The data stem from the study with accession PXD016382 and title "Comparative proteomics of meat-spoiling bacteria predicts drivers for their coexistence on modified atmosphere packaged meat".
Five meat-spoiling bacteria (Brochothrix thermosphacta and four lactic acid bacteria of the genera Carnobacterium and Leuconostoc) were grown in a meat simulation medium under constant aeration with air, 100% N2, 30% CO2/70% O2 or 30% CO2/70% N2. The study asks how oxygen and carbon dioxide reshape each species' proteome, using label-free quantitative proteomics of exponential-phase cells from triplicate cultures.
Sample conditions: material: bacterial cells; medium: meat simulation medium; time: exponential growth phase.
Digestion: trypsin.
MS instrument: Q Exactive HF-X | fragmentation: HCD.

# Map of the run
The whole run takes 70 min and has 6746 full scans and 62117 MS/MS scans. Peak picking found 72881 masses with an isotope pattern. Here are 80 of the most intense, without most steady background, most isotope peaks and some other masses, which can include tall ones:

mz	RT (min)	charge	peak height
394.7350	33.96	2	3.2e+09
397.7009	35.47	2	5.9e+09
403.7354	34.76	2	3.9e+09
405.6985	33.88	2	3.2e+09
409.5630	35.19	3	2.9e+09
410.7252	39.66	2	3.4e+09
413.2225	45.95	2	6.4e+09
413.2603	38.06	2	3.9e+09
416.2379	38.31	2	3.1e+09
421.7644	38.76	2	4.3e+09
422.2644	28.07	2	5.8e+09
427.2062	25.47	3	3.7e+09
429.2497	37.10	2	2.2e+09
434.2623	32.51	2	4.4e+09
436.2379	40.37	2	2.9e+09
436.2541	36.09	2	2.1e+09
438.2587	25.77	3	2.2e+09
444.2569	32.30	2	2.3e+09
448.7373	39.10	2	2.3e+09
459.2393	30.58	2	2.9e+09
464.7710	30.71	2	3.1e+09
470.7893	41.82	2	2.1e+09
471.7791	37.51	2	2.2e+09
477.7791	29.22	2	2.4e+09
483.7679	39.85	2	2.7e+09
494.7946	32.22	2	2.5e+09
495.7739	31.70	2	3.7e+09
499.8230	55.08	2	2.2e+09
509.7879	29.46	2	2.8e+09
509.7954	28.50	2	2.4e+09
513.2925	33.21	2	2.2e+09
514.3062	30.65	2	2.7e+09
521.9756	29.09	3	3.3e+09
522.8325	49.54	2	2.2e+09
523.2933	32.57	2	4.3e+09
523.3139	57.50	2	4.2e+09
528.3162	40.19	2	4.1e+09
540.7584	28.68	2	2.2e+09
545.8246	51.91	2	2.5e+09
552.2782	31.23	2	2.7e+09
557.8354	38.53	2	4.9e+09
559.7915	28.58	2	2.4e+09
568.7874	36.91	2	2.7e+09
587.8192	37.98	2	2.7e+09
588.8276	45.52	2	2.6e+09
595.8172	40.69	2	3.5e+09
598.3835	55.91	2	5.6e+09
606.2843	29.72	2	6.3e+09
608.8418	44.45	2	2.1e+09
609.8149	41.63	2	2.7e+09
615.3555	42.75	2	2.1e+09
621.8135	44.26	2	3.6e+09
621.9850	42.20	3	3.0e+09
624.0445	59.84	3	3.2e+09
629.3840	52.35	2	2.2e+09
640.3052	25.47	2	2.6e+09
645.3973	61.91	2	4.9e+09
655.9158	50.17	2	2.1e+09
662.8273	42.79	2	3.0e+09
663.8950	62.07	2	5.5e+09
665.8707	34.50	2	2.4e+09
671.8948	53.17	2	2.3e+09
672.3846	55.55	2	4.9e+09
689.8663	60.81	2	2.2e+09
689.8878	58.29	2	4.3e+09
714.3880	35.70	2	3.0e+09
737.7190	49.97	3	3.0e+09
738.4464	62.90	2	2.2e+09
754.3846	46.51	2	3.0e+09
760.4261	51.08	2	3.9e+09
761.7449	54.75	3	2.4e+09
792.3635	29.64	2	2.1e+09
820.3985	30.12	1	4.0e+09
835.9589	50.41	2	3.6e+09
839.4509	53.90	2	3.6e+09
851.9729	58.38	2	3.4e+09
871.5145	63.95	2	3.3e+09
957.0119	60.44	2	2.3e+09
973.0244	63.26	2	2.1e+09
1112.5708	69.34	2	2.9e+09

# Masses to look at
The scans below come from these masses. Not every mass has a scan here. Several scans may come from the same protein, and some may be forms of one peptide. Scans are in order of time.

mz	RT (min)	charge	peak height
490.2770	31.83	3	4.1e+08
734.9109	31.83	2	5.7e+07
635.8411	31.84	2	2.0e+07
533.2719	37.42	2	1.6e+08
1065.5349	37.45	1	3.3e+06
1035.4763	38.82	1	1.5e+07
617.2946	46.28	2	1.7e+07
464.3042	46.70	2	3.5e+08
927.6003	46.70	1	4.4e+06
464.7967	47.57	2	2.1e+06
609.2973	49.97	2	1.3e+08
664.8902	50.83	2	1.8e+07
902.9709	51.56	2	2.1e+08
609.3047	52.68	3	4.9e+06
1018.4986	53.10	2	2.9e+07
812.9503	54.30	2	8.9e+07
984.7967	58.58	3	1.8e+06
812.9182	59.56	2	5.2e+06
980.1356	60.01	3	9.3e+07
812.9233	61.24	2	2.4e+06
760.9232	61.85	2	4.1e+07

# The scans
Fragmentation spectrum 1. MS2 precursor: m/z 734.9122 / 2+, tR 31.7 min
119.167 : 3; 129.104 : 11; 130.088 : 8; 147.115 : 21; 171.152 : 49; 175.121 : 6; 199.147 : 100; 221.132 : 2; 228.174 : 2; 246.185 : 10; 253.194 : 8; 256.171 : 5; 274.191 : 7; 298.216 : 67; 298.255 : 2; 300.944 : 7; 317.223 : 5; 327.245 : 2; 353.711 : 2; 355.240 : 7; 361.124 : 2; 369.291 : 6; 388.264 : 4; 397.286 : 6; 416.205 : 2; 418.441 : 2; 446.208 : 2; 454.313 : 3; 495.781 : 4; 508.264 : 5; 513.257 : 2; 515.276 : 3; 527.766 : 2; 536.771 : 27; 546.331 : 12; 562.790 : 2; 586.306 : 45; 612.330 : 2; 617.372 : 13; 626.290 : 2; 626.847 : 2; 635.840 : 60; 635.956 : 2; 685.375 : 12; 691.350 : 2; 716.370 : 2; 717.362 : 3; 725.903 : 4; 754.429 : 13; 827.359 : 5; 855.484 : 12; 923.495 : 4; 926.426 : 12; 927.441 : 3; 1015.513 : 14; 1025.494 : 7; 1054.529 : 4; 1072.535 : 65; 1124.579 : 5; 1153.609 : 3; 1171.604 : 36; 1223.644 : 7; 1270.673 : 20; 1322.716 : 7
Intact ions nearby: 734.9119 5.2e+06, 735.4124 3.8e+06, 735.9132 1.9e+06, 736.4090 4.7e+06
Ranked matches:
- VVVVGC(+57.02)THAGTAAVK (confidence 99%)
Protein: NADH oxidase (CKN69_08080, A0A7Z8G4T1)
Marked peaks: y(1)-H2O = 129.104, y(1)-NH3 = 130.088, y(1) = 147.115, a(2) = 171.152, b(2) = 199.147, y(2)-H2O = 228.174, y(2) = 246.185, int VVG = 256.171, b(3) = 298.216, y(3) = 317.223, int VVVG = 355.240, a(4) = 369.291, y(4) = 388.264, b(4) = 397.286, int VVGC(+57.02) = 416.205, b(5) = 454.313, y(10)++ = 508.264, y(11)-H2O++ = 527.766, y(11)++ = 536.771, y(6) = 546.331, y(12)++ = 586.306, y(7) = 617.372, y(13)++ = 635.840, y(14)++ = 685.375, parent-H2O++ = 725.903, y(8) = 754.429, y(9) = 855.484, b(9) = 923.495, y(10) = 1015.513, y(11)-H2O = 1054.529, y(11) = 1072.535, y(12) = 1171.604, b(13) = 1223.644, y(13) = 1270.673, b(14) = 1322.716

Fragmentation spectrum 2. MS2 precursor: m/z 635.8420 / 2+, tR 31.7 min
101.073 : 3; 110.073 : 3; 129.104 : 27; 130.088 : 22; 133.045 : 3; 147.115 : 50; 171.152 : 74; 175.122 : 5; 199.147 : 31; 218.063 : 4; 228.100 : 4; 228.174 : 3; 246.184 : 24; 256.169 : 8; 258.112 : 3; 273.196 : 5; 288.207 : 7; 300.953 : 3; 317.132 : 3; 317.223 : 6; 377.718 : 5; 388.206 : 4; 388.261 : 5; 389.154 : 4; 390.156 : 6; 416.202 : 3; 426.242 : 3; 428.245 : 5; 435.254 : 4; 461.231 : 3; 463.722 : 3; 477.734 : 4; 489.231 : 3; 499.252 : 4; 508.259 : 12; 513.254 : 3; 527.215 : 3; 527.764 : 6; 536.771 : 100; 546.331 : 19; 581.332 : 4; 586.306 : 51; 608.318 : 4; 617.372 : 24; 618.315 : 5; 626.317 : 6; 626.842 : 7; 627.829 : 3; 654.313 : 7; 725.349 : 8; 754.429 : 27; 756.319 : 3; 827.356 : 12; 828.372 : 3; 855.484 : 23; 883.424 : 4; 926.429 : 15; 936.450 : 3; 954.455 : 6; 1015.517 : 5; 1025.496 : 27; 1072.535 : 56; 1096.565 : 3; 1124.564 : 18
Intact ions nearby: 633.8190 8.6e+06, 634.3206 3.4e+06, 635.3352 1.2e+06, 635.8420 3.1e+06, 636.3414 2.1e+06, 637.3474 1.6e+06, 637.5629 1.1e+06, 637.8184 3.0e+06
Compared with scan 1, the neutral mass is about 198.14 Da lighter. The two peak together, so the shorter may have broken off the longer in the ion source. Shared peaks include that scan's y(7), y(8), y(9), y(10), y(10)++, y(11), y(11)++ and y(12)++. Moved by the same mass: that scan's b(5) to 256.169 (b(3) here), b(9) to 725.349 (b(7) here), b(13) to 1025.496 (b(11) here), b(14) to 1124.564 (b(12) here).
Ranked matches:
- VVGC(+57.02)THAGTAAVK (confidence 99%)
Protein: NADH oxidase (CKN69_08080, A0A7Z8G4T1)
Marked peaks: H immonium = 110.073, y(1)-H2O = 129.104, y(1)-NH3 = 130.088, C(cam) immonium = 133.045, y(1) = 147.115, a(2) = 171.152, b(2) = 199.147, int GC(+57.02) = 218.063, a(3) = 228.174, y(2) = 246.184, b(3) = 256.169, int VGC(+57.02) = 317.132, y(3) = 317.223, y(8)++ = 377.718, a(4) = 388.206, y(4) = 388.261, b(4) = 416.202, y(9)++ = 428.245, b(10)++ = 477.734, y(10)-H2O++ = 499.252, y(10)++ = 508.259, b(11)++ = 513.254, y(11)-H2O++ = 527.764, y(11)++ = 536.771, y(6) = 546.331, y(12)++ = 586.306, y(7) = 617.372, a(6) = 626.317, parent-H2O++ = 626.842, b(6) = 654.313, b(7) = 725.349, y(8) = 754.429, y(9) = 855.484, b(9) = 883.424, b(10)-H2O = 936.450, b(10) = 954.455, y(10) = 1015.517, b(11) = 1025.496, y(11) = 1072.535, a(12) = 1096.565, b(12) = 1124.564

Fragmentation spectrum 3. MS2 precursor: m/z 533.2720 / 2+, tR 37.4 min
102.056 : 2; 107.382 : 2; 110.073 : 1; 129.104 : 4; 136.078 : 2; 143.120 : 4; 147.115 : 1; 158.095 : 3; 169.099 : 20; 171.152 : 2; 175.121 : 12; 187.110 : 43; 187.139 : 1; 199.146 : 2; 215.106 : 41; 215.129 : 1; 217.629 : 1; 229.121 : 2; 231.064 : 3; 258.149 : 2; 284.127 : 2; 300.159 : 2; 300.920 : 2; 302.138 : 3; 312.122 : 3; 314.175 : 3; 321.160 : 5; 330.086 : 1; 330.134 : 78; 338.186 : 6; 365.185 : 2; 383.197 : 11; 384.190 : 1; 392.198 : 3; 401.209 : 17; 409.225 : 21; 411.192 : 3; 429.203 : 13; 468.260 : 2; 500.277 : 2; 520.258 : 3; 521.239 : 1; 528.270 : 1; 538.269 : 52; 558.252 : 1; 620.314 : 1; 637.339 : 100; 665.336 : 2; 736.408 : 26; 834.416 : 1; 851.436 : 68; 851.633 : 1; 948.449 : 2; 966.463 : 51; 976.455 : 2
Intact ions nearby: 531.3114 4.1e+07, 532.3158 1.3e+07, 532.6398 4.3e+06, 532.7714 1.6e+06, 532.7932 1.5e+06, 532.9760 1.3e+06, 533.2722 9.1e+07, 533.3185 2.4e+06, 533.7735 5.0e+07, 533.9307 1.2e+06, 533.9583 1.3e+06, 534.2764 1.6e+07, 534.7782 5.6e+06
Ranked matches:
- VDDVVEAYR (confidence 99%)
Protein: Translation initiation factor IF-2 (infB, A0A5F0MBC6)
Marked peaks: E immonium = 102.056, Y immonium = 136.078, y(1)-NH3 = 158.095, int VV-CO = 171.152, y(1) = 175.121, a(2) = 187.110, int VV = 199.146, b(2) = 215.106, int VE = 229.121, int DD = 231.064, int VEA = 300.159, a(3) = 302.138, b(3)-H2O = 312.122, int DVV = 314.175, y(2)-NH3 = 321.160, b(3) = 330.134, y(2) = 338.186, y(3)-NH3 = 392.198, a(4) = 401.209, y(3) = 409.225, b(4)-H2O = 411.192, b(4) = 429.203, a(5) = 500.277, y(4)-H2O = 520.258, y(4)-NH3 = 521.239, b(5) = 528.270, y(4) = 538.269, y(5)-NH3 = 620.314, y(5) = 637.339, y(6) = 736.408, y(7)-NH3 = 834.416, y(7) = 851.436, y(8)-H2O = 948.449, y(8) = 966.463

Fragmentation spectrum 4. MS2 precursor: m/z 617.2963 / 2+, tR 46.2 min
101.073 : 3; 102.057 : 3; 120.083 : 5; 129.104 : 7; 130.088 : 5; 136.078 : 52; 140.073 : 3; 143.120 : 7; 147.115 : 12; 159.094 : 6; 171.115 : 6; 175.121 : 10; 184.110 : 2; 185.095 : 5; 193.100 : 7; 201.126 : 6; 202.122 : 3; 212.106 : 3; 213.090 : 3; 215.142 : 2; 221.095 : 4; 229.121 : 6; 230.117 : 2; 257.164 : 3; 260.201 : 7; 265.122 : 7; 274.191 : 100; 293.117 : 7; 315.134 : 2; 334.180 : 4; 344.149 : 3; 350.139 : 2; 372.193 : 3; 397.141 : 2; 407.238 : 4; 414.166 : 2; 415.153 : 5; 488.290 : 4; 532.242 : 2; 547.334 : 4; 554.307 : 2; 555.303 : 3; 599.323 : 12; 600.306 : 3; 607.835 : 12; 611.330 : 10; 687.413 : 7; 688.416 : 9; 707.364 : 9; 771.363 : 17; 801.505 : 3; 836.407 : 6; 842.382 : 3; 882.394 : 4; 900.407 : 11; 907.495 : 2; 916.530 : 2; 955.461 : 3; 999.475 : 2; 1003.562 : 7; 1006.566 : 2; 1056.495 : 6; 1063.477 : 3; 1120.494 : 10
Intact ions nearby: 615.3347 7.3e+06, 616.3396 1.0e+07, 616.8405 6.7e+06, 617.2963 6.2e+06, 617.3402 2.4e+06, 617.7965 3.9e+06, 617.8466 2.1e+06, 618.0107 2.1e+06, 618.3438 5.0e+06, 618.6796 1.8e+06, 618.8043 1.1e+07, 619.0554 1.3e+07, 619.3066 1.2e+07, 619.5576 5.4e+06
Ranked matches:
- LGYEC(+57.02)GFM(+15.99)IK (confidence 99%)
Protein: Translation initiation factor IF-2 (infB, A0A5F0MBC6)
Marked peaks: E immonium = 102.057, F immonium = 120.083, y(1)-H2O = 129.104, y(1)-NH3 = 130.088, Y immonium = 136.078, a(2) = 143.120, y(1) = 147.115, b(2) = 171.115, y(2) = 260.201, b(3) = 334.180, int GYE = 350.139, y(3) = 407.238, y(8)++ = 532.242, y(5)-CH4SO = 547.334, y(4) = 554.307, y(5) = 611.330, y(6)-CH4SO = 707.364, y(6) = 771.363, y(7)-CH4SO = 836.407, y(7)-H2O = 882.394, y(7) = 900.407, y(8)-CH4SO = 999.475, y(9)-CH4SO = 1056.495, y(8) = 1063.477, y(9) = 1120.494

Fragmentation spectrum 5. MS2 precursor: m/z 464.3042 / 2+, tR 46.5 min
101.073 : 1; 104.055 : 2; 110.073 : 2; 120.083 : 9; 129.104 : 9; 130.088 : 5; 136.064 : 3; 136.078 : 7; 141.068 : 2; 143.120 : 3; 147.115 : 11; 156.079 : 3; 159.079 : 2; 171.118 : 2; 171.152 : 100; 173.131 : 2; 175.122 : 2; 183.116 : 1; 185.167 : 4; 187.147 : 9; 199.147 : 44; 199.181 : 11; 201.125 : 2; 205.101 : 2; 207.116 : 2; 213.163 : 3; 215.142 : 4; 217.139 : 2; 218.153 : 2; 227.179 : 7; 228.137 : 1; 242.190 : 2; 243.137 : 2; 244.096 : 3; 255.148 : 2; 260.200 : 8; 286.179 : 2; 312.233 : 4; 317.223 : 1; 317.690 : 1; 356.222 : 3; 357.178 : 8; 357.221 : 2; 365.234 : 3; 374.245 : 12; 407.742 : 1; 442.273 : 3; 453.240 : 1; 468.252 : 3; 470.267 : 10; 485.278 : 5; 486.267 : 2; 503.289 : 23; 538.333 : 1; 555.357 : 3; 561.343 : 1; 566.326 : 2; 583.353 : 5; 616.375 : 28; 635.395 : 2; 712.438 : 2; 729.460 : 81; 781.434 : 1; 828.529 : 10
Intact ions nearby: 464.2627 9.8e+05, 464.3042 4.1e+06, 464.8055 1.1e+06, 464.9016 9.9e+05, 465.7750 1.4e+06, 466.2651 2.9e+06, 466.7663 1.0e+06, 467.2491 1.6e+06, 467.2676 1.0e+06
Ranked matches:
- VVLIENLK (confidence 99%)
Protein: NADH oxidase (CKN69_08080, A0A7Z8G4T1)
Marked peaks: y(1)-H2O = 129.104, y(1)-NH3 = 130.088, y(1) = 147.115, a(2) = 171.152, int VL-CO = 185.167, b(2) = 199.147, int LI-CO = 199.181, int VL = 213.163, int IE-CO = 215.142, int LI = 227.179, int NL = 228.137, y(2)-H2O = 242.190, int IE = 243.137, int EN = 244.096, y(2) = 260.200, b(3) = 312.233, int LIE = 356.222, y(3)-NH3 = 357.221, y(6)++ = 365.234, y(3) = 374.245, int LIEN = 470.267, y(4)-H2O = 485.278, y(4)-NH3 = 486.267, y(4) = 503.289, y(5) = 616.375, y(6)-NH3 = 712.438, y(6) = 729.460, y(7) = 828.529

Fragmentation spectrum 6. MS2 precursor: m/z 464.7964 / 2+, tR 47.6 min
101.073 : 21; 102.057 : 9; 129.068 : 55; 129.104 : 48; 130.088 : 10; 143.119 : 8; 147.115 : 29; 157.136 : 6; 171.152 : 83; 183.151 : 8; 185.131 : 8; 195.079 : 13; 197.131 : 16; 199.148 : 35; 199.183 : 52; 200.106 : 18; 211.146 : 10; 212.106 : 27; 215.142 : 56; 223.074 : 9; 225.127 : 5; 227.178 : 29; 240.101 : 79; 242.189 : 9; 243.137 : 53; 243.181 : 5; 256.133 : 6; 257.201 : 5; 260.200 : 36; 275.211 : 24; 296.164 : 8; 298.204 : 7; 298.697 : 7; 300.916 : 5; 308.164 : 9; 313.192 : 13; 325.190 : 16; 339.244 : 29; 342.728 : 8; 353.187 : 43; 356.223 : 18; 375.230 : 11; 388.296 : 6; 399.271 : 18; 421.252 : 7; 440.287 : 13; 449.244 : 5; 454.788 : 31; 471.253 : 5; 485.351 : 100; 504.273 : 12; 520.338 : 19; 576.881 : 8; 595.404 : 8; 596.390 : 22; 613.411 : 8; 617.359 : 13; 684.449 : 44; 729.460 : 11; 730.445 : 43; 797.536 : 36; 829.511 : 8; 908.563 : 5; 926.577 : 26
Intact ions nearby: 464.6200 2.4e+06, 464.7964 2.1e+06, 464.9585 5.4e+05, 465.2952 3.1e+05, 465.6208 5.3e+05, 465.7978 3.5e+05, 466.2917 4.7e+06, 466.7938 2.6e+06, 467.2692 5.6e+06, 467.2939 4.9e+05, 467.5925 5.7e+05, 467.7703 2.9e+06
Relative to scan 5, this peptide measures about 0.98 Da heavier. The peaks in common include scan 5's b(2), y(1) and y(2). Shifted by that mass: scan 5's y(3) to 375.230, y(4) to 504.273, y(5) to 617.359, y(6) to 730.445, y(7) to 829.511.
Ranked matches:
- VVLIEN(+0.98)LK (confidence 99%)
Protein: NADH oxidase (CKN69_08080, A0A7Z8G4T1)
Marked peaks: E immonium = 102.057, y(1)-H2O = 129.104, y(1)-NH3 = 130.088, y(1) = 147.115, a(2) = 171.152, b(2) = 199.148, y(2)-H2O = 242.189, y(2) = 260.200, int LIE = 356.223, y(3) = 375.230, int LIEN(+0.98) = 471.253, y(4) = 504.273, y(5) = 617.359, y(6) = 730.445, y(7) = 829.511

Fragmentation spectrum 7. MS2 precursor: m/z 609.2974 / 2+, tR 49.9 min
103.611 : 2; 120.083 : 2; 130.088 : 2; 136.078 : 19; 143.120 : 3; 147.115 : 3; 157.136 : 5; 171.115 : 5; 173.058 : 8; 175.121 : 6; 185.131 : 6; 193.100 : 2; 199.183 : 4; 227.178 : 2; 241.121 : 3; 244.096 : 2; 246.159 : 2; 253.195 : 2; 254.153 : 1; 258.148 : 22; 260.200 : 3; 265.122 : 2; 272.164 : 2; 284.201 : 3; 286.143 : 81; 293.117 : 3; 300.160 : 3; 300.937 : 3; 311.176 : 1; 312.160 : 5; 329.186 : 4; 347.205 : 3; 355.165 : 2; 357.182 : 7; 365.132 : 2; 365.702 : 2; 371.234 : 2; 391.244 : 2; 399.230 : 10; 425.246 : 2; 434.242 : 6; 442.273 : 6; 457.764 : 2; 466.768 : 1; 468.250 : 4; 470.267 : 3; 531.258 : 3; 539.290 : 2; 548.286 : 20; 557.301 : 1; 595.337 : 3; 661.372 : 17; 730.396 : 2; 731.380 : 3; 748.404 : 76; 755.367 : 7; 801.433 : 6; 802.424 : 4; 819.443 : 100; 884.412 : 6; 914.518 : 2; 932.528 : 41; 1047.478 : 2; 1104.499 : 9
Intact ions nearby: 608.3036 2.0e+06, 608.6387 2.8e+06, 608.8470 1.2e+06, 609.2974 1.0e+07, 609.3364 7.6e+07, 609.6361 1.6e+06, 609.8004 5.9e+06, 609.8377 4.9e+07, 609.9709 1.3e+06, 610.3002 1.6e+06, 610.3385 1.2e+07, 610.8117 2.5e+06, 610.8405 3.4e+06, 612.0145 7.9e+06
Compared with scan 4, the neutral mass is about 16.00 Da lighter. The peaks in common include that scan's b(2), y(1) and y(2). Moved by the same mass: scan 4's y(3) to 391.244, y(5) to 595.337, y(6) to 755.367, y(7) to 884.412, y(8) to 1047.478.
Ranked matches:
- LGYEC(+57.02)GFMIK (confidence 90%)
Protein: Translation initiation factor IF-2 (infB, A0A5F0MBC6)
Marked peaks: F immonium = 120.083, y(1)-NH3 = 130.088, Y immonium = 136.078, a(2) = 143.120, y(1) = 147.115, b(2) = 171.115, y(2) = 260.200, y(3) = 391.244, y(5) = 595.337, y(6) = 755.367, y(7) = 884.412, y(8) = 1047.478, y(9) = 1104.499

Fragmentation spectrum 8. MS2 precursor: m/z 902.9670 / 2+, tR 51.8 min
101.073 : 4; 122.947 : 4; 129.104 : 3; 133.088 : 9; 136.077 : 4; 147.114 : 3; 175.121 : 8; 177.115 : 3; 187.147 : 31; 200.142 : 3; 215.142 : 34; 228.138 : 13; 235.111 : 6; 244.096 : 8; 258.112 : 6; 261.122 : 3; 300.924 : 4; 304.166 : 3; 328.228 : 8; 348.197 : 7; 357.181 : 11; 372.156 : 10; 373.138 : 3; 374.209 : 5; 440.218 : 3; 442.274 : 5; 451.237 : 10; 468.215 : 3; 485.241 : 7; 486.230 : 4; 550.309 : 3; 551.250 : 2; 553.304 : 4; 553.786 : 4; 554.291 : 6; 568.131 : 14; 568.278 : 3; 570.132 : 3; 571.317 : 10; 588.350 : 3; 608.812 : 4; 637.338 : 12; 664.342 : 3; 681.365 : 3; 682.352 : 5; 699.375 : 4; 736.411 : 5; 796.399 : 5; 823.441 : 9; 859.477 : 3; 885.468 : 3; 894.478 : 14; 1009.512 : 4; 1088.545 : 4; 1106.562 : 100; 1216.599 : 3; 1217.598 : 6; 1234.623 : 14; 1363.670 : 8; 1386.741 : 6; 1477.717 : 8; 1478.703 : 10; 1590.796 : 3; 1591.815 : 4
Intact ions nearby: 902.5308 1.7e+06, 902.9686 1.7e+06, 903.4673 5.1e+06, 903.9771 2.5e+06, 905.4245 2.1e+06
Ranked matches:
- TILNEQPDASVSVFER (confidence 99%)
Protein: NADH oxidase (CKN69_08080, A0A7Z8G4T1)
Marked peaks: Q immonium = 101.073, y(1) = 175.121, a(2) = 187.147, int LN-CO = 200.142, b(2) = 215.142, int LN = 228.138, int NE = 244.096, int EQ = 258.112, y(2) = 304.166, b(3) = 328.228, int LNE = 357.181, int NEQ = 372.156, b(4) = 442.274, y(3) = 451.237, int LNEQ = 485.241, y(4) = 550.309, b(5)-H2O = 553.304, y(10)++ = 553.786, b(5)-NH3 = 554.291, b(5) = 571.317, y(11)-H2O++ = 608.812, y(5) = 637.338, b(6)-H2O = 681.365, b(6)-NH3 = 682.352, b(6) = 699.375, y(6) = 736.411, y(7) = 823.441, y(8) = 894.478, y(9) = 1009.512, y(10)-H2O = 1088.545, y(10) = 1106.562, y(11)-NH3 = 1217.598, y(11) = 1234.623, y(12) = 1363.670, y(13) = 1477.717, y(14) = 1590.796

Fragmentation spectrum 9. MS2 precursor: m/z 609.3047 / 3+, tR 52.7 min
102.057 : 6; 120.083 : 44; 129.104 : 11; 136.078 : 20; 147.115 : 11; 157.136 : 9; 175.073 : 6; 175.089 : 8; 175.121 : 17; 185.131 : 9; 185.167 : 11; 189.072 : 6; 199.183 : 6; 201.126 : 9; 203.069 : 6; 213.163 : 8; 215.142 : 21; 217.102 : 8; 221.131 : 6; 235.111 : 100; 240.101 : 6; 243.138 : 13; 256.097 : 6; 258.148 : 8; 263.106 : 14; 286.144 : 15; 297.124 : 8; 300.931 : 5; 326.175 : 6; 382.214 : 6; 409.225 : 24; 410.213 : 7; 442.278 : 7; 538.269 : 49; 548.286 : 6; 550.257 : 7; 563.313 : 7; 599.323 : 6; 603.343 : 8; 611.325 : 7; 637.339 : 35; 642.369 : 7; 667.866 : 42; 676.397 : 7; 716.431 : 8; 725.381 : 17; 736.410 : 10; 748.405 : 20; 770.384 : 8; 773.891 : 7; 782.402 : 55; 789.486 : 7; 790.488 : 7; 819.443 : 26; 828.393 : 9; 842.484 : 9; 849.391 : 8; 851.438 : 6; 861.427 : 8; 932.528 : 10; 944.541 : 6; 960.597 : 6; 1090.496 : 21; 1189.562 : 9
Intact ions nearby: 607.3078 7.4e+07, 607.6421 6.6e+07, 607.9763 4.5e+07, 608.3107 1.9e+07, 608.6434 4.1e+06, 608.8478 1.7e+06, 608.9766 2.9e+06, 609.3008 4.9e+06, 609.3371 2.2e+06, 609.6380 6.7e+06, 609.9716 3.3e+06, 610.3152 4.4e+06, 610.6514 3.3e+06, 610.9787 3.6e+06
Relative to scan 3, the neutral mass is about 760.36 Da heavier. The peaks in common include scan 3's y(1), y(3), y(4), y(5), y(6) and y(7). Shifted by that mass: that scan's b(3) to 1090.496 (b(9) here), b(4) to 1189.562 (b(10) here).
Ranked matches:
- DFNDLRVDDVVEAYR (confidence 99%)
Protein: Translation initiation factor IF-2 (infB, A0A5F0MBC6)
Marked peaks: E immonium = 102.057, F immonium = 120.083, Y immonium = 136.078, y(1) = 175.121, a(2) = 235.111, b(2) = 263.106, y(3) = 409.225, y(4) = 538.269, y(10)++ = 611.325, y(5) = 637.339, y(11)++ = 667.866, y(12)++ = 725.381, y(6) = 736.410, y(13)-NH3++ = 773.891, y(13)++ = 782.402, y(7) = 851.438, b(9) = 1090.496, b(10) = 1189.562

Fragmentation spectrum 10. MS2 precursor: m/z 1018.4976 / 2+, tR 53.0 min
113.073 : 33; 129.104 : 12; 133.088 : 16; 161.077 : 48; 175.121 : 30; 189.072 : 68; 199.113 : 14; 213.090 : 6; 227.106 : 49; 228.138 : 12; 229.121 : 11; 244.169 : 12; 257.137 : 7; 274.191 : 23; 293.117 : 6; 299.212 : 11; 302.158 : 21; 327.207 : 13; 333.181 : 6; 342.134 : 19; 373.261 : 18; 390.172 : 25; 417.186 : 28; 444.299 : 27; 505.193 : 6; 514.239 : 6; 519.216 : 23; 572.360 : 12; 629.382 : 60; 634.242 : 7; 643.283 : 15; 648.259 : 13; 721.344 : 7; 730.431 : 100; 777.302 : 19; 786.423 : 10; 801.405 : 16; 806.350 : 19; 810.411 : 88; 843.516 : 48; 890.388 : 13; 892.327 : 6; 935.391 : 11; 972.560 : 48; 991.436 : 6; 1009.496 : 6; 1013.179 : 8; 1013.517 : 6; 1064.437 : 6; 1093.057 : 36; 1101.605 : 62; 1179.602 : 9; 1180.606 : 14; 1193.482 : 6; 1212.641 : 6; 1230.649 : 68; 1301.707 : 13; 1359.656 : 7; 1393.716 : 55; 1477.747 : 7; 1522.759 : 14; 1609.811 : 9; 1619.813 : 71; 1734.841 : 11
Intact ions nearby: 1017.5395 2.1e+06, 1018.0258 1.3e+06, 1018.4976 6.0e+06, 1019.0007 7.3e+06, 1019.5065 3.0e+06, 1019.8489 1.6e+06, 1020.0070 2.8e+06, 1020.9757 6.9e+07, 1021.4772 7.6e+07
Ranked matches:
- GMLDPEYEEEITGQAVVR (confidence 99%)
Protein: Translation initiation factor IF-2 (infB, A0A5F0MBC6)
Marked peaks: a(2) = 161.077, y(1) = 175.121, b(2) = 189.072, int PE-CO = 199.113, int DP = 213.090, int PE = 227.106, int LD = 229.121, y(2) = 274.191, int EY = 293.117, b(3) = 302.158, int DPE = 342.134, y(3) = 373.261, int PEY = 390.172, b(4) = 417.186, y(4) = 444.299, b(5) = 514.239, int PEYE = 519.216, y(5) = 572.360, y(6) = 629.382, b(6) = 643.283, int PEYEE = 648.259, y(7) = 730.431, int PEYEEE = 777.302, y(14)-H2O++ = 801.405, b(7) = 806.350, y(14)++ = 810.411, y(8) = 843.516, b(8) = 935.391, y(9) = 972.560, parent-H2O++ = 1009.496, b(9) = 1064.437, y(10) = 1101.605, b(10) = 1193.482, y(11)-H2O = 1212.641, y(11) = 1230.649, y(12) = 1393.716, y(13) = 1522.759, y(14) = 1619.813, y(15) = 1734.841

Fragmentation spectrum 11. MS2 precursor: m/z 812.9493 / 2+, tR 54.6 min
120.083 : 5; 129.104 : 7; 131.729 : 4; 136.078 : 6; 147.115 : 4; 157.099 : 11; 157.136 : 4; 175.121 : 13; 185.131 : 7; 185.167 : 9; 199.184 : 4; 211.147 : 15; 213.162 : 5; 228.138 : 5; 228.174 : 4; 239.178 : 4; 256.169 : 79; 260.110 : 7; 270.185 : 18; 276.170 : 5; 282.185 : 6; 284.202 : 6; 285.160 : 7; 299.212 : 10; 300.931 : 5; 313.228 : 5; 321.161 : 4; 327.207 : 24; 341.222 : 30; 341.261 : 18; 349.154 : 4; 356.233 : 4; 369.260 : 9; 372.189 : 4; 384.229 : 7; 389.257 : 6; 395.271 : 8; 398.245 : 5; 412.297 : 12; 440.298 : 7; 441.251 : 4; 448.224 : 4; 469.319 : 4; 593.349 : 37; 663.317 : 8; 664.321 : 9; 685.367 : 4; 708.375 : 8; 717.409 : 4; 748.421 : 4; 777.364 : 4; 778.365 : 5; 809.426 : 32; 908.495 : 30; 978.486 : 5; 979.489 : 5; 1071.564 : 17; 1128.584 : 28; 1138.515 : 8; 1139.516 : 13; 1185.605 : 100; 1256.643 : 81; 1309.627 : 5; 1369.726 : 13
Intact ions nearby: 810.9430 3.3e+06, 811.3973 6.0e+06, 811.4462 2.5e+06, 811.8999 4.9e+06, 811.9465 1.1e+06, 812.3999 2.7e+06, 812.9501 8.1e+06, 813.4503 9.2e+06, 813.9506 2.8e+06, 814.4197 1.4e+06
Ranked matches:
- VGVIAGGYVTDGFITR (confidence 99%)
Protein: Translation initiation factor IF-2 (infB, A0A5F0MBC6)
Marked peaks: F immonium = 120.083, a(2) = 129.104, Y immonium = 136.078, b(2) = 157.099, int IA-CO = 157.136, y(1) = 175.121, int IA = 185.131, int VI-CO = 185.167, int VI = 213.162, a(3) = 228.174, b(3) = 256.169, int GVI = 270.185, y(2) = 276.170, int VIA = 284.202, int GVIA = 341.222, int AGGY = 349.154, y(3) = 389.257, y(5) = 593.349, y(13)++ = 685.367, y(6) = 708.375, b(8) = 717.409, y(7) = 809.426, y(8) = 908.495, y(9) = 1071.564, y(10) = 1128.584, y(11) = 1185.605, y(12) = 1256.643, y(13) = 1369.726

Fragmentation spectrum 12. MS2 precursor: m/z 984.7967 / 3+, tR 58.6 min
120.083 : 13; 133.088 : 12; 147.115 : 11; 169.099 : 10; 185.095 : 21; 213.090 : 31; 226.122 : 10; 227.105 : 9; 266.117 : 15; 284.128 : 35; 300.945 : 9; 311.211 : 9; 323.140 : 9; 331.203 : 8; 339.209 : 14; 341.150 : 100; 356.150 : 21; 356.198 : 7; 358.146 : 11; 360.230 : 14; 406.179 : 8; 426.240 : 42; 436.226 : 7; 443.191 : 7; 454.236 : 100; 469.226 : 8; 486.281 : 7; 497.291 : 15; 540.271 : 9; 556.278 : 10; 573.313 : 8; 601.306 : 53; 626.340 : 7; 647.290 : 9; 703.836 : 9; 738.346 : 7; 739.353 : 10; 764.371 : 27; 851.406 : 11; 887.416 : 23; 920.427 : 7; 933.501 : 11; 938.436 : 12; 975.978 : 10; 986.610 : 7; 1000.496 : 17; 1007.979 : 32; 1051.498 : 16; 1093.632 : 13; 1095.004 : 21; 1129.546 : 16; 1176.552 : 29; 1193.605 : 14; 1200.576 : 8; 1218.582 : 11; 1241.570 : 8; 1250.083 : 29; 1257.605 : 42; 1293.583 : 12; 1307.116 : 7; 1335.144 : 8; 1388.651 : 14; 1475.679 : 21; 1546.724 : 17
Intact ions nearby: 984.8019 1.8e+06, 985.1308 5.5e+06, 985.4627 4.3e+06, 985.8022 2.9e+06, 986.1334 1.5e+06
Ranked matches:
- DPAGLFYSSPEELASMGAEINM(+15.99)EHNVK (confidence 98%)
Protein: NADH oxidase (CKN69_08080, A0A7Z8G4T1)
Marked peaks: F immonium = 120.083, y(1) = 147.115, int PA = 169.099, a(2) = 185.095, b(2) = 213.090, int PAG = 226.122, int PE = 227.105, b(3)-H2O = 266.117, b(3) = 284.128, b(4)-H2O = 323.140, int PAGL = 339.209, b(4) = 341.150, int PEE = 356.150, y(3) = 360.230, a(5) = 426.240, b(5)-H2O = 436.226, b(5) = 454.236, int PAGLF = 486.281, y(4) = 497.291, int PEELA = 540.271, y(9)-H2O++ = 556.278, a(6) = 573.313, b(6) = 601.306, y(5) = 626.340, y(13)++ = 738.346, b(7) = 764.371, b(8) = 851.406, y(7) = 887.416, b(9)-H2O = 920.427, b(9) = 938.436, y(18)-CH4SO++ = 975.978, y(8) = 1000.496, y(18)++ = 1007.979, y(19)++ = 1051.498, y(20)++ = 1095.004, y(9) = 1129.546, y(21)++ = 1176.552, y(11)-CH4SO = 1193.605, y(10) = 1200.576, y(22)-NH3++ = 1241.570, y(22)++ = 1250.083, y(11) = 1257.605, b(12) = 1293.583, y(24)++ = 1335.144, y(12) = 1388.651, y(13) = 1475.679, y(14) = 1546.724

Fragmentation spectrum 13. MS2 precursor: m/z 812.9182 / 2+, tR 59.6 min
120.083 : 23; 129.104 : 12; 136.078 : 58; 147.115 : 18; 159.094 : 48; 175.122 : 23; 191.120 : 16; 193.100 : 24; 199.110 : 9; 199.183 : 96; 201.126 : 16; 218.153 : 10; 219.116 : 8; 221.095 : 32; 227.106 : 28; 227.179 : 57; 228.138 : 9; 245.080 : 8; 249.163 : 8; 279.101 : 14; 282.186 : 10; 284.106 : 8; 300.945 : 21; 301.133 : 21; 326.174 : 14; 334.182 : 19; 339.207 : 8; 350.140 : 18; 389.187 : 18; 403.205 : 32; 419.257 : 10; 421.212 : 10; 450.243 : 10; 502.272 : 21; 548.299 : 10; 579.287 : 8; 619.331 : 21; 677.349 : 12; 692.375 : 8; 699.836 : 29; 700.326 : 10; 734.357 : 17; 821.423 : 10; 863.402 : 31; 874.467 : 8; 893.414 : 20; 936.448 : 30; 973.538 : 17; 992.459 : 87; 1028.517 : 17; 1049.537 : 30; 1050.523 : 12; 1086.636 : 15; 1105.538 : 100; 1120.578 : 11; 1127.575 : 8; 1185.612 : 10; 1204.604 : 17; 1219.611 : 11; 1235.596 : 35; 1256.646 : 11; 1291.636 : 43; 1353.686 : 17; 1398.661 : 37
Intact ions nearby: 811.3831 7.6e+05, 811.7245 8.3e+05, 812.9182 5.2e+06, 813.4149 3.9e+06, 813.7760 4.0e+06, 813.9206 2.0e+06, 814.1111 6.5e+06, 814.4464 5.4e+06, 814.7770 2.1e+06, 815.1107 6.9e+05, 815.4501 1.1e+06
Ranked matches:
- IIYN(+0.98)AIDEIETAMK (confidence 98%)
Protein: Translation initiation factor IF-2 (infB, A0A5F0MBC6)
Marked peaks: y(1)-H2O = 129.104, Y immonium = 136.078, y(1) = 147.115, a(2) = 199.183, b(2) = 227.179, int YN(+0.98)A = 350.140, y(4) = 450.243, y(5) = 579.287, y(6) = 692.375, y(12)++ = 699.836, y(7) = 821.423, y(8) = 936.448, y(9) = 1049.537, y(10) = 1120.578, y(11) = 1235.596, y(12) = 1398.661

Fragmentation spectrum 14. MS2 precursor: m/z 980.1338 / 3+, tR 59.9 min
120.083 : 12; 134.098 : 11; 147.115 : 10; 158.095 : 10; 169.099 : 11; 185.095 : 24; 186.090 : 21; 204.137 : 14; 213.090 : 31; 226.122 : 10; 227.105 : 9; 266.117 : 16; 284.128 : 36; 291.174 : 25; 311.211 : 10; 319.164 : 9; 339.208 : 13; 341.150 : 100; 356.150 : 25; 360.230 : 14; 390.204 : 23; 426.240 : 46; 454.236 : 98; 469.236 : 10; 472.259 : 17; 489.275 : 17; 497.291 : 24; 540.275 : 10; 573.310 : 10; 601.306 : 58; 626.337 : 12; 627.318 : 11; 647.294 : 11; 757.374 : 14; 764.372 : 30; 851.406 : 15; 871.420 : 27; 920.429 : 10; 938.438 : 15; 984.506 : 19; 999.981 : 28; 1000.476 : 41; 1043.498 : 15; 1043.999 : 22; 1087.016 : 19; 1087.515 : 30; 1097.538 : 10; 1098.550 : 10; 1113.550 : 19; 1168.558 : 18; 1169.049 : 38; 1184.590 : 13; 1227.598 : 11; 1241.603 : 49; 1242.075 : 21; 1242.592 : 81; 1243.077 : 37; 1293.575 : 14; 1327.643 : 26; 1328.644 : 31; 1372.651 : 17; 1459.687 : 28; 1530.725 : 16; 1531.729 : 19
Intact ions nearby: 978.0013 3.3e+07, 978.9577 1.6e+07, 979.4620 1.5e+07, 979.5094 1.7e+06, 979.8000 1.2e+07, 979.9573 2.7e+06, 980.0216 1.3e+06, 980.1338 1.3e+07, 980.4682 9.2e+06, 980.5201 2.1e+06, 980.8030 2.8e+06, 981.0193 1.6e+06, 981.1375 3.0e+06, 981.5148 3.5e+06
Ranked matches:
- DPAGLFYSSPEELASMGAEINMEHNVK isolated at M+2 (confidence 98%)
Protein: NADH oxidase (CKN69_08080, A0A7Z8G4T1)
Marked peaks: F immonium = 120.083, y(1) = 147.115, int PA = 169.099, a(2) = 185.095, b(2) = 213.090, int PAG = 226.122, int PE = 227.105, b(3)-H2O = 266.117, b(3) = 284.128, int PAGL = 339.208, b(4) = 341.150, int PEE = 356.150, y(3) = 360.230, a(5) = 426.240, b(5) = 454.236, int PEEL = 469.236, y(4) = 497.291, int PEELA = 540.275, a(6) = 573.310, b(6) = 601.306, y(5) = 626.337, y(6) = 757.374, b(7) = 764.372, b(8) = 851.406, y(7) = 871.420, b(9)-H2O = 920.429, b(9) = 938.438, y(8) = 984.506, y(18)++ = 999.981, y(18)++ M+1 = 1000.476, y(19)++ = 1043.498, y(19)++ M+1 = 1043.999, y(20)++ = 1087.016, y(20)++ M+1 = 1087.515, y(9) = 1113.550, y(10) = 1184.590, y(11) = 1241.603, y(22)++ = 1242.075, b(12) = 1293.575, y(12) = 1372.651, y(13) = 1459.687, y(14) = 1530.725, y(14) M+1 = 1531.729

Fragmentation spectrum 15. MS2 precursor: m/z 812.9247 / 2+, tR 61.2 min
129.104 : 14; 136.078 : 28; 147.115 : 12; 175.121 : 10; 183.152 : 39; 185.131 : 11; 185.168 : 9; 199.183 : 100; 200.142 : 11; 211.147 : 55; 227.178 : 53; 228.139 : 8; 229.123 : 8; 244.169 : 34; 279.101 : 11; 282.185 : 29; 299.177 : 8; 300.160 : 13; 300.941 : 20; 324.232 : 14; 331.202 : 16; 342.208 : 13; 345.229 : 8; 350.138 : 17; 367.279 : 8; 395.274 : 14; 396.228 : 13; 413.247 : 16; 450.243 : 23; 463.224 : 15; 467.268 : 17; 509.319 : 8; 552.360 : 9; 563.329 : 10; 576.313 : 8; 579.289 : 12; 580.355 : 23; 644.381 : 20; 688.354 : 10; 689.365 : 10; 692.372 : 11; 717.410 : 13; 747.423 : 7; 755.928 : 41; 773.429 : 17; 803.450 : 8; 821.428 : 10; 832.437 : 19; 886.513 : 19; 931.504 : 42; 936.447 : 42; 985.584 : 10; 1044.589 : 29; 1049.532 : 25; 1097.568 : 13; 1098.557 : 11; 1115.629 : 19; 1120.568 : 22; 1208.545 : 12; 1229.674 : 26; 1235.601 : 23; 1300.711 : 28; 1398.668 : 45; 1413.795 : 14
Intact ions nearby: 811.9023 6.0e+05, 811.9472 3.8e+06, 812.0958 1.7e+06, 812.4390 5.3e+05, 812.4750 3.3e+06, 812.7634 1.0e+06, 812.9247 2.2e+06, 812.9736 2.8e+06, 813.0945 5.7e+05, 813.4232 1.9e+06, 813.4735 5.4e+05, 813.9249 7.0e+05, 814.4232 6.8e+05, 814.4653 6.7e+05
The same precursor as scan 13, but 2 min later. Recurring here: that scan's y(4), y(5), y(6), y(8), y(9), y(10), y(11) and y(12).
Ranked matches:
- IIYN(+0.98)AIDEIETAMK (confidence 99%)
Protein: Translation initiation factor IF-2 (infB, A0A5F0MBC6)
Marked peaks: y(1)-H2O = 129.104, Y immonium = 136.078, y(1) = 147.115, a(2) = 199.183, b(2) = 227.178, int N(+0.98)AI = 300.160, int YN(+0.98)A = 350.138, y(4) = 450.243, int IYN(+0.98)A = 463.224, b(5) = 576.313, y(5) = 579.289, y(6) = 692.372, y(8) = 936.447, y(9) = 1049.532, y(10) = 1120.568, y(11) = 1235.601, y(12) = 1398.668

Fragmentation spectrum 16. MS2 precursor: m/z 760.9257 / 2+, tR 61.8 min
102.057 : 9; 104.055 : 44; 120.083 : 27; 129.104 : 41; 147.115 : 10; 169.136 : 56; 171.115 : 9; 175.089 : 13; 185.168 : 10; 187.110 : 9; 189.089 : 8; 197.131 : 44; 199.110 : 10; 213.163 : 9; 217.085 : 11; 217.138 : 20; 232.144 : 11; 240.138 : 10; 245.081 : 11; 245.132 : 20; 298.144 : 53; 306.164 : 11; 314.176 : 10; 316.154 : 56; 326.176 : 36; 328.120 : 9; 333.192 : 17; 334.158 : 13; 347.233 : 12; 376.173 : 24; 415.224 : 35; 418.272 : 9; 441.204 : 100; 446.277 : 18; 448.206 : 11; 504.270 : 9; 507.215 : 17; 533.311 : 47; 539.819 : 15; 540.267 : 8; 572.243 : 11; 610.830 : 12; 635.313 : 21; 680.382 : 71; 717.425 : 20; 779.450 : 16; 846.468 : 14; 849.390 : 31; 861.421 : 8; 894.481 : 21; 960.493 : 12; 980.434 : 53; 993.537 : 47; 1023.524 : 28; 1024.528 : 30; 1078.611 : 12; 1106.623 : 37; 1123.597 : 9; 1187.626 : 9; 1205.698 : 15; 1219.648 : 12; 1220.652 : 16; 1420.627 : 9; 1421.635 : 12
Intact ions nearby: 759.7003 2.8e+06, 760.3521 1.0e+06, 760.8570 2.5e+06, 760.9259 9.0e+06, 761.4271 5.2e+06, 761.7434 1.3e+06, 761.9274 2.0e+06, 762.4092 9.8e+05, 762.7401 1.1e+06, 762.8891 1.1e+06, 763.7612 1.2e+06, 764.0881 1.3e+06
Ranked matches:
- DSIVIFEGELASLK (confidence 99%)
Protein: Translation initiation factor IF-2 (infB, A0A5F0MBC6)
Marked peaks: E immonium = 102.057, F immonium = 120.083, y(1)-H2O = 129.104, y(1) = 147.115, b(3)-H2O = 298.144, int ELA = 314.176, b(3) = 316.154, y(3) = 347.233, b(4) = 415.224, y(4) = 418.272, y(7) = 717.425, y(8) = 846.468, y(9) = 993.537, y(10) = 1106.623, y(11) = 1205.698

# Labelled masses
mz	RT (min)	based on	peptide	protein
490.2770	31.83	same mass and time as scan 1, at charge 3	VVVVGC(+57.02)THAGTAAVK	NADH oxidase (A0A7Z8G4T1)
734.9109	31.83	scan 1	VVVVGC(+57.02)THAGTAAVK	NADH oxidase (A0A7Z8G4T1)
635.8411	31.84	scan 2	VVGC(+57.02)THAGTAAVK	NADH oxidase (A0A7Z8G4T1)
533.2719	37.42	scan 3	VDDVVEAYR	infB
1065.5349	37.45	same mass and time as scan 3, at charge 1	VDDVVEAYR	infB
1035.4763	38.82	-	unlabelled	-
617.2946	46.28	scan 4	LGYEC(+57.02)GFM(+15.99)IK	infB
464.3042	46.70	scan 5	VVLIENLK	NADH oxidase (A0A7Z8G4T1)
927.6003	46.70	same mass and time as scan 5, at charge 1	VVLIENLK	NADH oxidase (A0A7Z8G4T1)
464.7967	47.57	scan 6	VVLIEN(+0.98)LK	NADH oxidase (A0A7Z8G4T1)
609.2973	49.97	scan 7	LGYEC(+57.02)GFMIK	infB
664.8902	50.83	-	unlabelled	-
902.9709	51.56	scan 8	TILNEQPDASVSVFER	NADH oxidase (A0A7Z8G4T1)
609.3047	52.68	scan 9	DFNDLRVDDVVEAYR	infB
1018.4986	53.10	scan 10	GMLDPEYEEEITGQAVVR	infB
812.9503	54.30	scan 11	VGVIAGGYVTDGFITR	infB
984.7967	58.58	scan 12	DPAGLFYSSPEELASMGAEINM(+15.99)EHNVK	NADH oxidase (A0A7Z8G4T1)
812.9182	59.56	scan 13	IIYN(+0.98)AIDEIETAMK	infB
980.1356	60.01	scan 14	DPAGLFYSSPEELASMGAEINMEHNVK isolated at M+2	NADH oxidase (A0A7Z8G4T1)
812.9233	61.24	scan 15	IIYN(+0.98)AIDEIETAMK	infB
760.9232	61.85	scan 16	DSIVIFEGELASLK	infB

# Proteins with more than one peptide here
- Scans 1, 2, 5, 6, 8, 12 and 14: 5 peptides of NADH oxidase (CKN69_08080, A0A7Z8G4T1). These scans cover residues 3-33, 54-80 and 88-95 of its 451 residues.
- Scans 3, 4, 7, 9, 10, 11, 13, 15 and 16: 7 peptides of Translation initiation factor IF-2 (infB, A0A5F0MBC6). These scans cover residues 686-717, 725-740, 749-762 and 773-797 of its 804 residues.